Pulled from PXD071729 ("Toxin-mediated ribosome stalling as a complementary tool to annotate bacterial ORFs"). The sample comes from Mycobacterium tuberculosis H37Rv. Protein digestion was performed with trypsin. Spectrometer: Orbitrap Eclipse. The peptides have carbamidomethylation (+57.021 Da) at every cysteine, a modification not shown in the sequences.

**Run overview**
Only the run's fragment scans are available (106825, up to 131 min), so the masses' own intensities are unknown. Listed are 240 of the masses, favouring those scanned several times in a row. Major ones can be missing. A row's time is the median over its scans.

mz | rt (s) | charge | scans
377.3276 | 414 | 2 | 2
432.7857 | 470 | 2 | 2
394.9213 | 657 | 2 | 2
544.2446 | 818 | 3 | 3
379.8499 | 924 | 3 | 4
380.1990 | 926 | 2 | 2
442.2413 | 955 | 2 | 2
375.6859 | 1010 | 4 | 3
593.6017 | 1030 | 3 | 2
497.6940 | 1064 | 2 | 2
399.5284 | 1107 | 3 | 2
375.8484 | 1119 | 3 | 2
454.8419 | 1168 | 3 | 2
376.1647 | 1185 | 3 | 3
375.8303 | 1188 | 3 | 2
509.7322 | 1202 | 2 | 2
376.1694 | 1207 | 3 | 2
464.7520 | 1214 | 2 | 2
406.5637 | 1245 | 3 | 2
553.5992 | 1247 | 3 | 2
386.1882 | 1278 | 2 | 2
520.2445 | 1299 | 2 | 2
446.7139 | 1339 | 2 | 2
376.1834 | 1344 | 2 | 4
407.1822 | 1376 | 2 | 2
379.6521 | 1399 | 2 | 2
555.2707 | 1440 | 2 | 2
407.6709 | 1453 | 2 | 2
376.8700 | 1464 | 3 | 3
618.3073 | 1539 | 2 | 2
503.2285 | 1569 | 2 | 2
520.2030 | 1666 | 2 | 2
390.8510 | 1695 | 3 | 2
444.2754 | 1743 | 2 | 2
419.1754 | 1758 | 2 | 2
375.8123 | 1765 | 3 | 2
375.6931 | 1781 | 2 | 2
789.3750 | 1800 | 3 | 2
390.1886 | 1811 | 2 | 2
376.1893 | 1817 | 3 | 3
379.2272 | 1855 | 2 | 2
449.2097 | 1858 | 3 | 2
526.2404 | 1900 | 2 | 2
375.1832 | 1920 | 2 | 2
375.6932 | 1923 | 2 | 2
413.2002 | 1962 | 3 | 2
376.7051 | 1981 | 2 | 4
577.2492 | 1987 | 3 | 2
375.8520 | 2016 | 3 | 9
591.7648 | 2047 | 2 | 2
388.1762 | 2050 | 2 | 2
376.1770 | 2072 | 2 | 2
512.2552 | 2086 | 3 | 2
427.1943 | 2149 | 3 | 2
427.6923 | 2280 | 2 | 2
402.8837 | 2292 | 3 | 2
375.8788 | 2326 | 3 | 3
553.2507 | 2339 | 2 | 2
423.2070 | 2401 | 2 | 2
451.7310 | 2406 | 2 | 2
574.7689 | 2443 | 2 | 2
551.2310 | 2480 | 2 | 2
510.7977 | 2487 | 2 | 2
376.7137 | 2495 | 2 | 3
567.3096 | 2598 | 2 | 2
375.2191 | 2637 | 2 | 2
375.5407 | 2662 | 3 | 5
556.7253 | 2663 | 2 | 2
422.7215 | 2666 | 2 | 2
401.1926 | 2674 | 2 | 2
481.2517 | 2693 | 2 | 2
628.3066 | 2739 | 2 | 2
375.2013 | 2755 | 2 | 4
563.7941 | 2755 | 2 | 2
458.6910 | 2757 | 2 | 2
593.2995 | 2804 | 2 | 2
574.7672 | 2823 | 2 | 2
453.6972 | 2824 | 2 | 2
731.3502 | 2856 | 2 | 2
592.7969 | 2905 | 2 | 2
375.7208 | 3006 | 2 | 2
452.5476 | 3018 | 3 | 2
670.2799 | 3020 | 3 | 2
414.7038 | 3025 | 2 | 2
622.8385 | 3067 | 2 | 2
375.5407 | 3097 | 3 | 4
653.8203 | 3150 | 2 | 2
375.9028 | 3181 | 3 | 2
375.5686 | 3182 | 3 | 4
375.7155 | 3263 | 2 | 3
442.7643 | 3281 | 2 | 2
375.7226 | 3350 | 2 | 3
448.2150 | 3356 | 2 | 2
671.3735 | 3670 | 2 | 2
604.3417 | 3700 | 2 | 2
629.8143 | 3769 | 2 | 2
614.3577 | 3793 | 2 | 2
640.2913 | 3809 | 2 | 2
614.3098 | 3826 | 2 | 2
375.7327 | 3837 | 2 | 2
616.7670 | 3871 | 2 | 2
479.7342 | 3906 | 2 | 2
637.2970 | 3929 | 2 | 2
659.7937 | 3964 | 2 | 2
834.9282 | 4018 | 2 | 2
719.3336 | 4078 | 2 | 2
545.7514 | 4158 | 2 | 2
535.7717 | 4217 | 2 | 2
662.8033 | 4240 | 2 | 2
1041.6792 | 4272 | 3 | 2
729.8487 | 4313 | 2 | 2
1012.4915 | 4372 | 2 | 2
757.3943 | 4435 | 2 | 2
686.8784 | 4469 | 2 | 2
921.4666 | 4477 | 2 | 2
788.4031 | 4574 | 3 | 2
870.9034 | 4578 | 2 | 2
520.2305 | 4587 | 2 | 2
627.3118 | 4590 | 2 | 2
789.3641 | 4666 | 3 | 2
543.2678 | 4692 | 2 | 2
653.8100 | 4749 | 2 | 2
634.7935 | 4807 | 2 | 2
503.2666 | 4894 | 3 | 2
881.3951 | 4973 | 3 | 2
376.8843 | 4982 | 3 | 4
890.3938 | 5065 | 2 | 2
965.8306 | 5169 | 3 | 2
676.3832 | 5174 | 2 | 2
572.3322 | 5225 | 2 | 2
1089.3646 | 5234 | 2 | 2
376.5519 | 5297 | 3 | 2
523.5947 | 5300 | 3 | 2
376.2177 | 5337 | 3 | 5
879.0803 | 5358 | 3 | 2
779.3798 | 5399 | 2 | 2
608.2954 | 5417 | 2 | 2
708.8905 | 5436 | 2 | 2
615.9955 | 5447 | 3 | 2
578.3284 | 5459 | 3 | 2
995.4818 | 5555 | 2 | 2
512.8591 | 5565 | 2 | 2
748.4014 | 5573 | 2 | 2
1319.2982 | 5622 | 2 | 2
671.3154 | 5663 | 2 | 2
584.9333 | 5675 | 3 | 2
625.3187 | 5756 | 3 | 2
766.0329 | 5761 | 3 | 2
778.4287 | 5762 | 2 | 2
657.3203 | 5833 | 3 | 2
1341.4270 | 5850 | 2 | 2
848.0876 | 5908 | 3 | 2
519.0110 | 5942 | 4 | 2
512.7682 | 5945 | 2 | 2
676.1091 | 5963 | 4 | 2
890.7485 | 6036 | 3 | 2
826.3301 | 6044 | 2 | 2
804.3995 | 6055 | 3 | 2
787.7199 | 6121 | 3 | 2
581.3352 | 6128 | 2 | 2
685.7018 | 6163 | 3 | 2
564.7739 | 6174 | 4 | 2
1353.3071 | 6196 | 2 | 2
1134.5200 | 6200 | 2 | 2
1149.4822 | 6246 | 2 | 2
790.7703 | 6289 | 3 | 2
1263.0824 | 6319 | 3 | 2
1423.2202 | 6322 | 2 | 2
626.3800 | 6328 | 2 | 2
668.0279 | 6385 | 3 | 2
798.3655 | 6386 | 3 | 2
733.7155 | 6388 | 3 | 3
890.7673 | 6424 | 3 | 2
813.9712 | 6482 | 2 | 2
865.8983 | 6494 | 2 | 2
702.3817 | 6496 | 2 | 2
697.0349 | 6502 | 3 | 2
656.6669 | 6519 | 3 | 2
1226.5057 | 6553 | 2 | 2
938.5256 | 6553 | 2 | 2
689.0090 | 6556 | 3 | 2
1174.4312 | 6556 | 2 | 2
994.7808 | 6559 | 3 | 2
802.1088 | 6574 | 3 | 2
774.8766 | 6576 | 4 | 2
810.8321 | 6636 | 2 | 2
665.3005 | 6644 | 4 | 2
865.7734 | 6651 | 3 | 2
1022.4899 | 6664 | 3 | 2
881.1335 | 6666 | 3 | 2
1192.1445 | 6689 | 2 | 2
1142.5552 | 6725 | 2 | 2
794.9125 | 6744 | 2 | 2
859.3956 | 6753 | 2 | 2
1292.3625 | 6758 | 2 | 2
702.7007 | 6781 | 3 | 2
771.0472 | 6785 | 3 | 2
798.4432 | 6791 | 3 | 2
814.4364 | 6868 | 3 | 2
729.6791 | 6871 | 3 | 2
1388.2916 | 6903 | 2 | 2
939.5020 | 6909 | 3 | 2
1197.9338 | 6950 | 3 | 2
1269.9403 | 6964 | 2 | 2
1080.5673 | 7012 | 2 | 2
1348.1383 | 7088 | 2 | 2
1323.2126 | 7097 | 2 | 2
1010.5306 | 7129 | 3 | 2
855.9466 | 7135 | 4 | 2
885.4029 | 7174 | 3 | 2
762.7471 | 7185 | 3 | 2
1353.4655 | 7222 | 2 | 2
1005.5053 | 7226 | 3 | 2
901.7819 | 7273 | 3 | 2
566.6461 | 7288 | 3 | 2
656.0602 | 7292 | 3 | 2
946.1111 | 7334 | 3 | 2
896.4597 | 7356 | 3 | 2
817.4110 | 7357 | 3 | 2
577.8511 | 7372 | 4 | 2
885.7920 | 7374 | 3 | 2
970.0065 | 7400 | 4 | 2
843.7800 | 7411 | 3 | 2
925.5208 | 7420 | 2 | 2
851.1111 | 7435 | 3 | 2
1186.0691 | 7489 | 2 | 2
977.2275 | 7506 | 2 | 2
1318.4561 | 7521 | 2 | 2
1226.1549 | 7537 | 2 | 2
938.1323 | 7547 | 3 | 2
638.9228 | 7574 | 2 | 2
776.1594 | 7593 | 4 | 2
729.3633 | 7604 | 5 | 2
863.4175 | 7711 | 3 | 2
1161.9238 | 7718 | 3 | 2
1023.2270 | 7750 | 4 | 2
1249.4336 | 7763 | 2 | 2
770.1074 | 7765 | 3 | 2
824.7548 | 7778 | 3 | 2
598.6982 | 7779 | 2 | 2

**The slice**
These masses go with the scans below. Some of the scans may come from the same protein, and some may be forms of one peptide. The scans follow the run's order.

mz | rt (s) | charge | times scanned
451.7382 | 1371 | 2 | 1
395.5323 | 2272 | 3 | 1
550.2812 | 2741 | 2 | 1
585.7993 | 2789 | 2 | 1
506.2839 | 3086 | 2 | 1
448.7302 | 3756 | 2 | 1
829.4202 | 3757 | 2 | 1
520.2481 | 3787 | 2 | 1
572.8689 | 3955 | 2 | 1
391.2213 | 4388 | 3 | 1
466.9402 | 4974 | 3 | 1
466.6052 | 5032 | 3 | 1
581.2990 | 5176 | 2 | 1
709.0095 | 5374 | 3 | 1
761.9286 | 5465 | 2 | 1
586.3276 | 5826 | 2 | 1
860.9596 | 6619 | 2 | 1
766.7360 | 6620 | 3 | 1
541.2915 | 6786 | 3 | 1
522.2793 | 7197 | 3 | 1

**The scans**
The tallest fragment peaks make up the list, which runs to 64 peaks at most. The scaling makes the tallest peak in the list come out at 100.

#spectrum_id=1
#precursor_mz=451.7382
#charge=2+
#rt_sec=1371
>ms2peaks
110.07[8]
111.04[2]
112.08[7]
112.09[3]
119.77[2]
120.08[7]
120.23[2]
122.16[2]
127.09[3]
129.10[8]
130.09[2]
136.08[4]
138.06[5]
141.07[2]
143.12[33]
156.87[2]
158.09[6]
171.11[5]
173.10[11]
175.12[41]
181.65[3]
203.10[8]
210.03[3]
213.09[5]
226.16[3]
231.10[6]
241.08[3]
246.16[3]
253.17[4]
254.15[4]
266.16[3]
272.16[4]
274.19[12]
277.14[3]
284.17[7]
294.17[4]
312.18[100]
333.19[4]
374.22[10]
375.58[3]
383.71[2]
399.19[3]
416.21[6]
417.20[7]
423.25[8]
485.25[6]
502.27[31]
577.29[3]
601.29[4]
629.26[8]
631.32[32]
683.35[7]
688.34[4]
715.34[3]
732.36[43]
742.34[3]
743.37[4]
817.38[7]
Ions assigned: 175.12 y1 +R; 246.16 y2 +A; 374.22 y3 +Q; 502.27 y4 +Q; 631.32 y5 +E; 732.36 y6 +T; 171.11 b2 +GL; 272.16 b3 +T; 158.09 y1-NH3; 485.25 y4-NH3; 715.34 y6-NH3; 254.15 b3-H2O; 143.12 a2; 203.10 int TE-CO; 213.09 int TE-H2O; 231.10 int TE; 112.09 imm(R-NH3)
Candidates:
1) GLTEQQAR, very strong

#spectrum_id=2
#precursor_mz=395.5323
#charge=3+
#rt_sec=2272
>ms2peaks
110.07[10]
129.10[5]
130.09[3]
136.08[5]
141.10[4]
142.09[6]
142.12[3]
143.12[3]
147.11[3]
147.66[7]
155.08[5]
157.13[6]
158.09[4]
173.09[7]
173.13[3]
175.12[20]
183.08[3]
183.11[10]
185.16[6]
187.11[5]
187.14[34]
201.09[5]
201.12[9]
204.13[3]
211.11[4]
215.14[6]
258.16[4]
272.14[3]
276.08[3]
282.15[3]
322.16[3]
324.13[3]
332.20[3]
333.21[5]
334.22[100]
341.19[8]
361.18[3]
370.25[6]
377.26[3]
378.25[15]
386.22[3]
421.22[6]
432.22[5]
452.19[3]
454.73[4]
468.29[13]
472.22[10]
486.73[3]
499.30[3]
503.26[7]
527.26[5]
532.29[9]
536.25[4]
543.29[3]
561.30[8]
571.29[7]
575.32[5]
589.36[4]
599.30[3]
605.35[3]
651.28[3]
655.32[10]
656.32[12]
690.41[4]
Ions assigned: 175.12 y1 +R; 322.16 y2 +M[Oxidation]; 370.25 b4; 158.09 y1-NH3; 258.16 y2-CH4SO; 421.22 y3-CH4SO; 536.25 y4-CH4SO; 651.28 y5-CH4SO; 183.11 b2-NH3; 136.08 imm(Y)
Candidates:
1) KAIGVDDYM[Oxidation]R with an M+1 precursor, weak

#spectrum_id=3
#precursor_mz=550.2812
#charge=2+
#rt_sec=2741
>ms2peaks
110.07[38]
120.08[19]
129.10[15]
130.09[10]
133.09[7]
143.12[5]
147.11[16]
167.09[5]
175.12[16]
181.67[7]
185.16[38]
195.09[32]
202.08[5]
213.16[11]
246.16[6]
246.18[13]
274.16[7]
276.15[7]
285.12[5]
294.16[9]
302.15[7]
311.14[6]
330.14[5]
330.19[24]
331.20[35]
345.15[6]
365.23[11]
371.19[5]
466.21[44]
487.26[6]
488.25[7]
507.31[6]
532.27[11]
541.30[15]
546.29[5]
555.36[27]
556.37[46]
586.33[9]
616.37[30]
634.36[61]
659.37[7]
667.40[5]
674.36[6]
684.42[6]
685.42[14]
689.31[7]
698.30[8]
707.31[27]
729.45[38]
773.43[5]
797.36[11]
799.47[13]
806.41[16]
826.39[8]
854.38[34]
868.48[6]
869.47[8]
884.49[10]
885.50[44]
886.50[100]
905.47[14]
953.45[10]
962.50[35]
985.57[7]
Ions assigned: 147.11 y1 +K; 246.18 y2 +V; 634.36 y6; 806.41 y8 +GD; 905.47 y9 +V; 962.50 y10 +G; 195.09 b2 +HG; 294.16 b3 +V; 466.21 b5 +GD; 707.31 b8 +PSG; 854.38 b9 +F; 953.45 b10 +V; 129.10 y1-H2O; 130.09 y1-NH3; 276.15 b3-H2O; 689.31 b8-H2O; 345.15 b8-H2O 2+; 167.09 a2; 826.39 a9; 488.25 int PSGFV; 110.07 imm(H); 120.08 imm(F)
Candidates:
1) HGVGDPSGFVK, very strong

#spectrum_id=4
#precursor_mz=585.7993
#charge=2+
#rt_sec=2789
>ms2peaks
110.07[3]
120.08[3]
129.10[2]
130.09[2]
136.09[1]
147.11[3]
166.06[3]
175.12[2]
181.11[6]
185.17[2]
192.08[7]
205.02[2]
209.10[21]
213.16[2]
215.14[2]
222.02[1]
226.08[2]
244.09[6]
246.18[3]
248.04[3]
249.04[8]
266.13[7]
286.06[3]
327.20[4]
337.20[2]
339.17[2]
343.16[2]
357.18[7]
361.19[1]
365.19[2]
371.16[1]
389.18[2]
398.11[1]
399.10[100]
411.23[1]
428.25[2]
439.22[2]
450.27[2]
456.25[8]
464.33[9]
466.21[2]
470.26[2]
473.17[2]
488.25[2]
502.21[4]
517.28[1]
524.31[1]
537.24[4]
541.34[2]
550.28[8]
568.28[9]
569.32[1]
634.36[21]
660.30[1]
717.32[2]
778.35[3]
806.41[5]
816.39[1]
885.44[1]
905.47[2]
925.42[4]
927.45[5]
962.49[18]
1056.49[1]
Relative to scan 3, this peptide measures about 71.04 Da heavier. Shared peaks include that scan's y1, y2, y6, y8, y9 and y10. Moved by the same mass: scan 3's b2 to 266.13 (b3 here), b3 to 365.19 (b4 here), b5 to 537.24 (b6 here), b8 to 778.35 (b9 here), b9 to 925.42 (b10 here).
Ions assigned: 147.11 y1 +K; 246.18 y2 +V; 450.27 y4 +GF; 634.36 y6 +PS; 806.41 y8 +GD; 905.47 y9 +V; 962.49 y10 +G; 550.28 y11 2+ +H; 209.10 b2 +AH; 266.13 b3 +G; 365.19 b4 +V; 537.24 b6 +GD; 778.35 b9 +PSG; 925.42 b10 +F; 129.10 y1-H2O; 130.09 y1-NH3; 181.11 a2; 337.20 a4; 389.18 int PSGF; 488.25 int PSGFV; 110.07 imm(H); 120.08 imm(F)
Candidates:
1) AHGVGDPSGFVK, very strong

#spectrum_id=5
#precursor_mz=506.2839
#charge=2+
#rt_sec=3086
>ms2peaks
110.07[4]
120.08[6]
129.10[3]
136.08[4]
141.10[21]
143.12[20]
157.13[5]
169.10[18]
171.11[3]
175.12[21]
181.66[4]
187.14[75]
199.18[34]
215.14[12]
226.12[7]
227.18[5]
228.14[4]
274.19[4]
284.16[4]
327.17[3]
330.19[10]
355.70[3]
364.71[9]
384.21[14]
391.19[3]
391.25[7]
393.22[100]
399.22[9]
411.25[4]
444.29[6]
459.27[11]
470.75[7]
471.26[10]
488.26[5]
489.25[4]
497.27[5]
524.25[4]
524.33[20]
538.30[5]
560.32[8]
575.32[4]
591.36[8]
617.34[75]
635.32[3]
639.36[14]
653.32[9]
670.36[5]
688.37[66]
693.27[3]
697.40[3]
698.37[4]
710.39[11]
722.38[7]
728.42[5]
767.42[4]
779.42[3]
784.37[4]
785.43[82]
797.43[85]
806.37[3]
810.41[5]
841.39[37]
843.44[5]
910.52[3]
Ions assigned: 175.12 y1 +R; 274.19 y2 +V; 411.25 y3 +H; 524.33 y4 +L; 639.36 y5 +D; 710.39 y6 +A; 355.70 y6 2+; 797.43 y7 +S; 399.22 y7 2+; 910.52 y8 +L; 215.14 b2 +TL; 779.42 y7-H2O; 284.16 b3-H2O; 187.14 a2; 110.07 imm(H)
Candidates:
1) TLSADLHVR, very strong
Probably co-isolated: AVGMDVYTR [z=2] - 171.11 b2; 228.14 b3; 538.30 y4; 653.32 y5; 784.37 y6; 841.39 y7

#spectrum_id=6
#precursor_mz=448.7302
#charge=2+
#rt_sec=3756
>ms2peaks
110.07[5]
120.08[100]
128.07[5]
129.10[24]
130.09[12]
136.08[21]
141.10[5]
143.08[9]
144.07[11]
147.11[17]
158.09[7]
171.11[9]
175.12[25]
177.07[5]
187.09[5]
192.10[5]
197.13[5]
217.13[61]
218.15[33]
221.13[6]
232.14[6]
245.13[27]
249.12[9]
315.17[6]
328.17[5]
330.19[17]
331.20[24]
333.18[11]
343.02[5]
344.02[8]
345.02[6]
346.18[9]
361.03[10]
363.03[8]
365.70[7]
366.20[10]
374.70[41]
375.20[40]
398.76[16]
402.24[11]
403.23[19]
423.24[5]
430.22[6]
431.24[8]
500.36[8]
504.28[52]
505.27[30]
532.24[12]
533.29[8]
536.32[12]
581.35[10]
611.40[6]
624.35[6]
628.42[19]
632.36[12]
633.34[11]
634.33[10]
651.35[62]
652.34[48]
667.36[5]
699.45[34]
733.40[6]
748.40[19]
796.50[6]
Ions assigned: 147.11 y1 +K; 218.15 y2 +A; 403.23 y4 +AN; 504.28 y5 +T; 651.35 y6 +F; 748.40 y7 +P; 374.70 y7 2+; 245.13 b2 +FP; 129.10 y1-H2O; 130.09 y1-NH3; 315.17 y3-NH3; 633.34 y6-H2O; 634.33 y6-NH3; 365.70 y7-H2O 2+; 366.20 y7-NH3 2+; 217.13 a2; 221.13 int FT-CO; 249.12 int FT; 328.17 int PFT-H2O; 346.18 int PFT; 120.08 imm(F)
Candidates:
1) FPFTANAK with an M+1 precursor, very weak
2) FPFTAN[Deamidated]AK, very weak
Either deamidation, or the instrument picked a heavier isotope.

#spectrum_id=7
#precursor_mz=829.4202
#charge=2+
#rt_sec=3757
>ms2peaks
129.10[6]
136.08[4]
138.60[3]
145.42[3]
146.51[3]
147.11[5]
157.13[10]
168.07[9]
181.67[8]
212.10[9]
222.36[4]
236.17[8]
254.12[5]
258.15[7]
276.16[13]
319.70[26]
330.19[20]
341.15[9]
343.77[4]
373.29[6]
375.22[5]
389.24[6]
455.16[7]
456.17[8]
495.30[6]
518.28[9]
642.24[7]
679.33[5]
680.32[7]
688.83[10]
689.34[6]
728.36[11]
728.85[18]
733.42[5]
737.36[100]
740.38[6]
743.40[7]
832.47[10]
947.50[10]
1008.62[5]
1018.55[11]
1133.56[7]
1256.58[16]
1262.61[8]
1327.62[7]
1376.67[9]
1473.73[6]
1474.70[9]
Ions assigned: 147.11 y1 +K; 276.16 y2 +E; 389.24 y3 +I; 518.28 y4 +E; 733.42 y6 +SK; 832.47 y7 +V; 947.50 y8 +D; 1018.55 y9 +A; 1133.56 y10 +D; 1262.61 y11 +E; 1376.67 y12 +N; 688.83 y12 2+; 1473.73 y13 +P; 737.36 y13 2+; 129.10 y1-H2O; 258.15 y2-H2O; 680.32 y12-NH3 2+; 728.36 y13-H2O 2+; 728.85 y13-NH3 2+; 157.13 a2; 212.10 int PN; 341.15 int PNE; 456.17 int PNED; 642.24 int PNEDAD
Candidates:
1) ALPNEDADVSKEIEK, very strong

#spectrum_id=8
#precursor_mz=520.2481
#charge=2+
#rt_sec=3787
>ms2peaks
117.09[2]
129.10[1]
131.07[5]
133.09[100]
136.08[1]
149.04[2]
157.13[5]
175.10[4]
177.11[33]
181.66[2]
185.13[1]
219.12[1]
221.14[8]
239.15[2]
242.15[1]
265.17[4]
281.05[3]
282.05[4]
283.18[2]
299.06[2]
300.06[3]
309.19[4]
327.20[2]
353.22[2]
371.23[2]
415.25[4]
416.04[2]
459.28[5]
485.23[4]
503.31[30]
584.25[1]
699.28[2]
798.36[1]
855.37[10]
Ions assigned: 584.25 y4; 699.28 y5 +D; 798.36 y6 +V; 855.37 y7 +G; 185.13 b2 +AI; 242.15 b3 +G; 157.13 a2; 136.08 imm(Y)
Candidates:
1) AIGVDDYMR, strong

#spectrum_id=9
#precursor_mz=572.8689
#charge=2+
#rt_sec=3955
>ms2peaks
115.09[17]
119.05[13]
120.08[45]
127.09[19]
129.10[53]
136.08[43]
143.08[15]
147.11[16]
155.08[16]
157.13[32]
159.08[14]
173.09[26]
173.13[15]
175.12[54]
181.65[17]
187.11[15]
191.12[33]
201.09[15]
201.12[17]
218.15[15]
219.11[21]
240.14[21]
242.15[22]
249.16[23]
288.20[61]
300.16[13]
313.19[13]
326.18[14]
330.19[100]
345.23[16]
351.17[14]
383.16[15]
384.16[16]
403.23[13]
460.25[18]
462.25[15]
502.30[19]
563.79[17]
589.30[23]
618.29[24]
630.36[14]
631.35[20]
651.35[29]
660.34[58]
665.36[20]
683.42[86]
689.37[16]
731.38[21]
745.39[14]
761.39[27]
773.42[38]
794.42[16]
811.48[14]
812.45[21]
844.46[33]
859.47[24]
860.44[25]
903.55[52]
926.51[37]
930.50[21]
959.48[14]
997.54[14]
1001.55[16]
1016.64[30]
Ions assigned: 147.11 y1 +K; 903.55 y9; 1016.64 y10 +L; 129.10 y1-H2O
Candidates:
1) KLGVTILTATK, strong

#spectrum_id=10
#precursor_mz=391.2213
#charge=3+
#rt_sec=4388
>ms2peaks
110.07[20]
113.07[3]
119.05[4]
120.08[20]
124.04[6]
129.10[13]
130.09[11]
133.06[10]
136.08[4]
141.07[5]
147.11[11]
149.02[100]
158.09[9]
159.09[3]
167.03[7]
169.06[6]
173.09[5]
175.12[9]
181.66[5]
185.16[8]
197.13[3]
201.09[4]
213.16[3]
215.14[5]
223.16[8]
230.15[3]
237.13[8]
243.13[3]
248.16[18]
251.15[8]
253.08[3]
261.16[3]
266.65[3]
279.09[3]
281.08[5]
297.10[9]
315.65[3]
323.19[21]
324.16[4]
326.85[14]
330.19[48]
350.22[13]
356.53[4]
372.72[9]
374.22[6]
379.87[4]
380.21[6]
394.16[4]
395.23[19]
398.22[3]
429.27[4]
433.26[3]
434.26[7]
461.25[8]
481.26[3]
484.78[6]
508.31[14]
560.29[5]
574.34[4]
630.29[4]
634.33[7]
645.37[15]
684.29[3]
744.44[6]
Ions assigned: 147.11 y1 +K; 248.16 y2 +T; 395.23 y3 +F; 508.31 y4 +I; 645.37 y5 +H; 323.19 y5 2+; 744.44 y6 +V; 372.72 y6 2+; 429.27 y7 2+ +L; 129.10 y1-H2O; 130.09 y1-NH3; 230.15 y2-H2O; 484.78 y8-H2O 2+; 169.06 b2-NH3; 380.21 b7-H2O 2+; 158.09 a2; 350.22 int LVH; 398.22 int HIF; 110.07 imm(H); 120.08 imm(F)
Candidates:
1) NAELVHIFTK, very strong

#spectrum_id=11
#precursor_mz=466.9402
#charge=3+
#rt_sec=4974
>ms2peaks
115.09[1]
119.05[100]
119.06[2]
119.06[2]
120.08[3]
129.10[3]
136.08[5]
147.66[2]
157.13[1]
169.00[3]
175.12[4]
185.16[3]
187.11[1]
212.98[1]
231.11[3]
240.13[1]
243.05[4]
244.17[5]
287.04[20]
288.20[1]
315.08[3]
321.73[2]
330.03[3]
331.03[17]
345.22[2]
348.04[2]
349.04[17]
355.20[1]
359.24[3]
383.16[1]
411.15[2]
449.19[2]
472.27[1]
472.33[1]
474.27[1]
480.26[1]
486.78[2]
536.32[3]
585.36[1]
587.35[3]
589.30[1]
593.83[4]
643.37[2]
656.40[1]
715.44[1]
Ions assigned: 244.17 y2 +PK; 187.11 y3 2+ +E; 472.27 y4 +V; 585.36 y5 +I; 656.40 y6 +A; 129.10 y1-H2O; 355.20 y3-H2O; 536.32 b6-H2O; 115.09 a2
Candidates:
1) AAQLGLSTAIVEPK with an M+1 precursor, strong

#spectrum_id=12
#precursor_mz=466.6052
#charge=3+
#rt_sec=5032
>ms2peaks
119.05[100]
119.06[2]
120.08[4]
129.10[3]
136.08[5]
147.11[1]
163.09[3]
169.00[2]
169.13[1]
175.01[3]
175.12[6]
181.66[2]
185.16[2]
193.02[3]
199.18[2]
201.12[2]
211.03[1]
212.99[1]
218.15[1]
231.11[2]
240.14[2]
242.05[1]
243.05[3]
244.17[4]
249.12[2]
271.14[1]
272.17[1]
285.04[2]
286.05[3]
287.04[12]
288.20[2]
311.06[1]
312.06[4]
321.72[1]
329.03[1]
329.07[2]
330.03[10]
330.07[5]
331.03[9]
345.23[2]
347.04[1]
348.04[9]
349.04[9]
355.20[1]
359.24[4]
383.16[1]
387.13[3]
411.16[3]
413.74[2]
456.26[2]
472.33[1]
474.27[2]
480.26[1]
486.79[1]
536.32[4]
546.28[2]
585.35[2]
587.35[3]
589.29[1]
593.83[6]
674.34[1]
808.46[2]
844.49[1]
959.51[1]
Ions assigned: 147.11 y1 +K; 244.17 y2 +P; 585.35 y5 +IVE; 844.49 y8 +STA; 271.14 b3 +AAQ; 129.10 y1-H2O; 355.20 y3-H2O; 413.74 y8-H2O 2+; 536.32 b6-H2O
Candidates:
1) AAQLGLSTAIVEPK, strong

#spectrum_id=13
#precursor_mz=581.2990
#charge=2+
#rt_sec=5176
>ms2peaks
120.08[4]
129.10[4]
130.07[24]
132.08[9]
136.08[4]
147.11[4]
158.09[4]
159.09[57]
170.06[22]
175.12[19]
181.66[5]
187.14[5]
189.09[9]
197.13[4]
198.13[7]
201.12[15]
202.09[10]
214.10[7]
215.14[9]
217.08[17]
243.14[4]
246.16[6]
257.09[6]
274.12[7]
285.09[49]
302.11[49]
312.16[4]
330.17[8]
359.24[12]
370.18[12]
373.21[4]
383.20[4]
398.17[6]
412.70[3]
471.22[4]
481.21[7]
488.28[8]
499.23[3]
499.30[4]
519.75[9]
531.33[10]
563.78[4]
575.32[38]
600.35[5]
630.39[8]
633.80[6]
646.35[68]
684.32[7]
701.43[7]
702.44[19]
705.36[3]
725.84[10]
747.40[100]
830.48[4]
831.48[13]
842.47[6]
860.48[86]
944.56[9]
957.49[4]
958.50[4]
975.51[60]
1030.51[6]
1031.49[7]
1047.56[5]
Ions assigned: 175.12 y1 +R; 246.16 y2 +A; 359.24 y3 +L; 488.28 y4 +E; 575.32 y5 +S; 646.35 y6 +A; 747.40 y7 +T; 860.48 y8 +L; 975.51 y9 +D; 302.11 b2 +WD; 158.09 y1-NH3; 842.47 y8-H2O; 274.12 a2; 187.14 int LT-CO; 197.13 int LT-H2O; 215.14 int LT; 243.14 int EL; 373.21 int LTAS; 159.09 imm(W)
Candidates:
1) WDLTASELAR, very strong
Probably co-isolated: SELEAVAATLR [z=2] - 217.08 b2; 330.17 b3; 531.33 y5; 630.39 y6; 701.43 y7; 830.48 y8

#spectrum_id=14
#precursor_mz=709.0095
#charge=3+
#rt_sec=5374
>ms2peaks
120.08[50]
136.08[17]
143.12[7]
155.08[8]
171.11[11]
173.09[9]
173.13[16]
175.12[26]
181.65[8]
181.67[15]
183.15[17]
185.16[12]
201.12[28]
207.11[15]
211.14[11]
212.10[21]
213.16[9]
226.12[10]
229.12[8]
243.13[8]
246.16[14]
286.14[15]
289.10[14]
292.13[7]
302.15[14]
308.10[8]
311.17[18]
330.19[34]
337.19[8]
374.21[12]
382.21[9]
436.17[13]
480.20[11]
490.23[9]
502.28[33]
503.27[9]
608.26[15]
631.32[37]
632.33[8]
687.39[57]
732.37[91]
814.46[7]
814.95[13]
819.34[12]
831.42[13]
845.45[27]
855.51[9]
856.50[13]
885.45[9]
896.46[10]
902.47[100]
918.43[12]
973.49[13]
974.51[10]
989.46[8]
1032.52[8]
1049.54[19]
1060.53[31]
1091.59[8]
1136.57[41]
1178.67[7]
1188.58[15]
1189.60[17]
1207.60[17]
Compared with scan 1, this peptide measures about 1222.54 Da heavier. Shared peaks include scan 1's y1, y2, y3, y4, y5 and y6.
Ions assigned: 175.12 y1 +R; 246.16 y2 +A; 374.21 y3 +Q; 502.28 y4 +Q; 631.32 y5 +E; 732.37 y6 +T; 845.45 y7 +L; 902.47 y8 +G; 1049.54 y9 +F; 1136.57 y10 +S; 1207.60 y11 +A; 173.09 b2 +AT; 480.20 b4 +FC; 819.34 b7 +QPN; 918.43 b8 +V; 989.46 b9 +A; 885.45 y8-NH3; 1032.52 y9-NH3; 1189.60 y11-H2O; 155.08 b2-H2O; 302.15 b3-H2O; 143.12 int VA-CO; 171.11 int VA; 212.10 int PN; 226.12 int QP; 289.10 int CQ; 292.13 int SFG; 311.17 int PNV; 382.21 int PNVA; 436.17 int FCQ; 120.08 imm(F)
Candidates:
1) ATFCQPNVASFGLTEQQAR, very strong

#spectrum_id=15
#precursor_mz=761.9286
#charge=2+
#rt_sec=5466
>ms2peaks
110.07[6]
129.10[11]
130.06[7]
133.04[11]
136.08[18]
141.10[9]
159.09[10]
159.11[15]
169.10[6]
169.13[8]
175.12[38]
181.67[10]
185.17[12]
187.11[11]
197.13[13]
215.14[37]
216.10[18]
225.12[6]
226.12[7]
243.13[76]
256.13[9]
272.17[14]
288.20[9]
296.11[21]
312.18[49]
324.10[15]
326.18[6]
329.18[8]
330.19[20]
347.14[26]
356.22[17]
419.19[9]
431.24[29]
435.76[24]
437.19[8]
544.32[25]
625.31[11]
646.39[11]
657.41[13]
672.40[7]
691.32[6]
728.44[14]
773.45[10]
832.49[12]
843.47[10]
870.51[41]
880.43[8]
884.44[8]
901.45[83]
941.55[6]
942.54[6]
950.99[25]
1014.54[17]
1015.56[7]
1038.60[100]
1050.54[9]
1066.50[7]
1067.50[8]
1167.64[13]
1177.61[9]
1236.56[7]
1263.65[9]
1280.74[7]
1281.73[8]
Ions assigned: 175.12 y1 +R; 672.40 y6; 773.45 y7 +T; 870.51 y8 +P; 435.76 y8 2+; 941.55 y9 +A; 1038.60 y10 +P; 1167.64 y11 +E; 1280.74 y12 +I; 243.13 b2 +IE; 356.22 b3 +I; 225.12 b2-H2O; 215.14 a2; 256.13 int PTG
Candidates:
1) IEIEPAPTGVELVR, very strong
Probably co-isolated: WLAEHAATGEADSTDALIGAQR [z=3] - 431.24 y4; 544.32 y5; 657.41 y6; 728.44 y7; 843.47 y8; 880.43 b8; 1066.50 b10

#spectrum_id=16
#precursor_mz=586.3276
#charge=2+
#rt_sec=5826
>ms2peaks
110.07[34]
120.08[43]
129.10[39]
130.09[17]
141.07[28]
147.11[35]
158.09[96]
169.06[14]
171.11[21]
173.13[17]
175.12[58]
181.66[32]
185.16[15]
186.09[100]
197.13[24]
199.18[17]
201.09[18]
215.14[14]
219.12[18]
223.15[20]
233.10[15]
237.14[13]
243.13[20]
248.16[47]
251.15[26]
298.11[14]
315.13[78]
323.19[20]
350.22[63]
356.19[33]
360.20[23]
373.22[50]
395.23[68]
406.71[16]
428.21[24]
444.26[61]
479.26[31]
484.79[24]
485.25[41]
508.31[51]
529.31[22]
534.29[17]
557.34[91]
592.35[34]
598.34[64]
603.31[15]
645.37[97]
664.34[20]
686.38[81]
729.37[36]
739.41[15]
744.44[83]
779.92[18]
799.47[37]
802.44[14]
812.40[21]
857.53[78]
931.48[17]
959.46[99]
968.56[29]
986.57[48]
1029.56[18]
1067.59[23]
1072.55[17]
Same neutral mass as scan 10, at another charge, but 24 min later. The peaks in common include that scan's y1, y2, y3, y4, y5, y5 2+ and y6.
Ions assigned: 147.11 y1 +K; 248.16 y2 +T; 395.23 y3 +F; 508.31 y4 +I; 645.37 y5 +H; 323.19 y5 2+; 744.44 y6 +V; 857.53 y7 +L; 986.57 y8 +E; 529.31 y9 2+ +A; 186.09 b2 +NA; 315.13 b3 +E; 428.21 b4 +L; 664.34 b6 +VH; 129.10 y1-H2O; 130.09 y1-NH3; 968.56 y8-H2O; 484.79 y8-H2O 2+; 169.06 b2-NH3; 298.11 b3-NH3; 158.09 a2; 201.09 int AE; 223.15 int HI-CO; 237.14 int VH; 251.15 int HI; 350.22 int LVH; 479.26 int ELVH; 110.07 imm(H); 120.08 imm(F)
Candidates:
1) NAELVHIFTK, very strong

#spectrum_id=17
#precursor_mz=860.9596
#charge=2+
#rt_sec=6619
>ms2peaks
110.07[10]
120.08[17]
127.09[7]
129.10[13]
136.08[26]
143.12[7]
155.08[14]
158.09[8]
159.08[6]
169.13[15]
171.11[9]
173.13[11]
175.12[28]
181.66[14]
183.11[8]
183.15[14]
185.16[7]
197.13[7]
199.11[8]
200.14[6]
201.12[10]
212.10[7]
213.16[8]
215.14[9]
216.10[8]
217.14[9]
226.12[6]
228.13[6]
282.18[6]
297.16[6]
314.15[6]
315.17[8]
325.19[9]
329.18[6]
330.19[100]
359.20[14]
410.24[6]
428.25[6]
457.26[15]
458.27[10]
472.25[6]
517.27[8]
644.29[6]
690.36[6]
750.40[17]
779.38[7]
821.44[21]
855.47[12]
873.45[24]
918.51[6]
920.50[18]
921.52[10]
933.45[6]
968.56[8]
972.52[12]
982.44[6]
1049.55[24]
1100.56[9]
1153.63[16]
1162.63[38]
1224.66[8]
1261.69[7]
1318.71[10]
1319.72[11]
Ions assigned: 175.12 y1 +R; 750.40 y6; 821.44 y7 +A; 920.50 y8 +V; 1049.55 y9 +E; 1162.63 y10 +I; 1261.69 y11 +V; 1318.71 y12 +G; 158.09 y1-NH3; 314.15 b3-H2O; 217.14 a2; 216.10 int SAG; 228.13 int AGV; 282.18 int APL; 315.17 int SAGV; 136.08 imm(Y); 1319.72 y12 13C
Candidates:
1) LMSAGVIEVAPLAYMR, very strong

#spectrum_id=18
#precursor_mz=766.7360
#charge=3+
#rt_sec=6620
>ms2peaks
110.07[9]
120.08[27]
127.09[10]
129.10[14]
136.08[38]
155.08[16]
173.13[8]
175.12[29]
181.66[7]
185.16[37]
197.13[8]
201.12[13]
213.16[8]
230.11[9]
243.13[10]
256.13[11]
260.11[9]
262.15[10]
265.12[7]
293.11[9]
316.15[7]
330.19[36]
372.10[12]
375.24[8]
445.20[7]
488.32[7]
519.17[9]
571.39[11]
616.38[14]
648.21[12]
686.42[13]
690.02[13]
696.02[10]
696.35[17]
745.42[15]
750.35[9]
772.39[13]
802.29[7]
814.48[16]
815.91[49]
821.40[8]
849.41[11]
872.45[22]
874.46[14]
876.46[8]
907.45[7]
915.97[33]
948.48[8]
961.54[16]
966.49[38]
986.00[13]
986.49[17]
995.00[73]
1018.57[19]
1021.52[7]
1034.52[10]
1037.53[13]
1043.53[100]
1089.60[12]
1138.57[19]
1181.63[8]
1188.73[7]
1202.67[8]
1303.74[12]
Ions assigned: -
Candidates: none found

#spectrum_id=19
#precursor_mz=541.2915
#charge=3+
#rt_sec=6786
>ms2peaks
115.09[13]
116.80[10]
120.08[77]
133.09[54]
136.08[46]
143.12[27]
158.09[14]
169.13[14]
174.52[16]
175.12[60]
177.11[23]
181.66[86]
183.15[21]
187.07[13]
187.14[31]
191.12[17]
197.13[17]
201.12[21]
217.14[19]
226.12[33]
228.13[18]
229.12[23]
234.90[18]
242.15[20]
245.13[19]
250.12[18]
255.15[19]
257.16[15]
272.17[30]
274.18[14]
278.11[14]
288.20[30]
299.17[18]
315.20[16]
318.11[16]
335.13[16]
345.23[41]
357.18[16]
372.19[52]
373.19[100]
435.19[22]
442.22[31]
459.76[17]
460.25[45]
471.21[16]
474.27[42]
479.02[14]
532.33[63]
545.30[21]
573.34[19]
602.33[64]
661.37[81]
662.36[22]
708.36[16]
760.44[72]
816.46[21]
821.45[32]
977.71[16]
Ions assigned: 175.12 y1 +R; 272.17 y2 +P; 532.33 y4 +FL; 661.37 y5 +E; 760.44 y6 +V; 278.11 b2 +NY; 158.09 y1-NH3; 255.15 y2-NH3; 318.11 b3-NH3; 250.12 a2; 120.08 imm(F); 136.08 imm(Y)
Candidates:
1) NYGVDVTIVEFLPR, very strong

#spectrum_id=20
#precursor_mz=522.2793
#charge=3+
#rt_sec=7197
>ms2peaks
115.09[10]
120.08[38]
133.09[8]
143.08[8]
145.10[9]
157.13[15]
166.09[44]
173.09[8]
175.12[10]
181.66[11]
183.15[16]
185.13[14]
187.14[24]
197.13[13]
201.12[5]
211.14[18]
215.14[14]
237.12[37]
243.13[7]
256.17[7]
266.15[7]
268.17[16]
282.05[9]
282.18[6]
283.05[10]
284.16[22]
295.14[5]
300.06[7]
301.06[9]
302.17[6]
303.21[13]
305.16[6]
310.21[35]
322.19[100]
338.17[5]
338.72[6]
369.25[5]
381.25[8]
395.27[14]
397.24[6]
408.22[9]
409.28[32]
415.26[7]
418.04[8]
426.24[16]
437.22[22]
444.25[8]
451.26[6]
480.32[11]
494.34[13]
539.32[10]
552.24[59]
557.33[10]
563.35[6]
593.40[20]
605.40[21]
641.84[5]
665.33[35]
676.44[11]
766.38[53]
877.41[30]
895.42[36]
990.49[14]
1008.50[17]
Ions assigned: 175.12 y1 +R; 322.19 y2 +F; 437.22 y3 +D; 552.24 y4 +D; 665.33 y5 +L; 766.38 y6 +T; 895.42 y7 +E; 1008.50 y8 +L; 143.08 b2 +AA; 256.17 b3 +I; 444.25 b5 +ST; 557.33 b6 +L; 305.16 y2-NH3; 877.41 y7-H2O; 990.49 y8-H2O; 426.24 b5-H2O; 539.32 b6-H2O; 115.09 a2; 157.13 int AI-CO; 185.13 int AI; 187.14 int TL-CO; 197.13 int TL-H2O; 201.12 int IS; 215.14 int TL; 243.13 int LE; 284.16 int IST-H2O; 302.17 int IST; 415.26 int ISTL; 120.08 imm(F)
Candidates:
1) AAISTLLETLDDFR, very strong

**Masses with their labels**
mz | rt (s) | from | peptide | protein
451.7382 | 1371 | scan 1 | GLTEQQAR | lpdC
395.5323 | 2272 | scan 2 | KAIGVDDYM[Oxidation]R with an M+1 precursor (only a guess) | lpdC, if the peptide is right
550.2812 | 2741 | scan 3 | HGVGDPSGFVK | lpdC
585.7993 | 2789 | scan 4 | AHGVGDPSGFVK | lpdC
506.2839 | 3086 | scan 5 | TLSADLHVR | Rv2368c
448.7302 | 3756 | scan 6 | FPFTANAK with an M+1 precursor (only a guess) | lpdC, if the peptide is right
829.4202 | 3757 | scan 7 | ALPNEDADVSKEIEK | lpdC
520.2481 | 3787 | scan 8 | AIGVDDYMR | lpdC
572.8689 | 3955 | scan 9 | KLGVTILTATK | lpdC
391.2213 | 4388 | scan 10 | NAELVHIFTK | lpdC
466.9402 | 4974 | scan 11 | AAQLGLSTAIVEPK with an M+1 precursor | lpdC
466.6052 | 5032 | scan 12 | AAQLGLSTAIVEPK | lpdC
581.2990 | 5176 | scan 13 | WDLTASELAR | lpdC
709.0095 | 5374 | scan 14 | ATFCQPNVASFGLTEQQAR | lpdC
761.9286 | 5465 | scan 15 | IEIEPAPTGVELVR | vapB40
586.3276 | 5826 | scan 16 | NAELVHIFTK | lpdC
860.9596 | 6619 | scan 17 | LMSAGVIEVAPLAYMR | Rv2368c
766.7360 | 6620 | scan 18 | unknown | -
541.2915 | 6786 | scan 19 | NYGVDVTIVEFLPR | lpdC
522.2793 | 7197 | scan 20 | AAISTLLETLDDFR | zur

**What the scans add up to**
- Scans 1, 3, 4, 7, 8, 9, 10, 11, 12, 13, 14, 16 and 19: 11 peptides of Dihydrolipoyl dehydrogenase (lpdC, P9WHH9). These scans cover residues 22-35, 55-64, 192-220, 224-234, 290-298, 348-366, 385-396 and 429-438 of its 464 residues. Scans 2 and 6 may belong here too.
- Scans 5 and 17: 2 peptides of PhoH-like protein (Rv2368c, P9WIA3). These scans cover residues 49-57 and 223-238 of its 352 residues.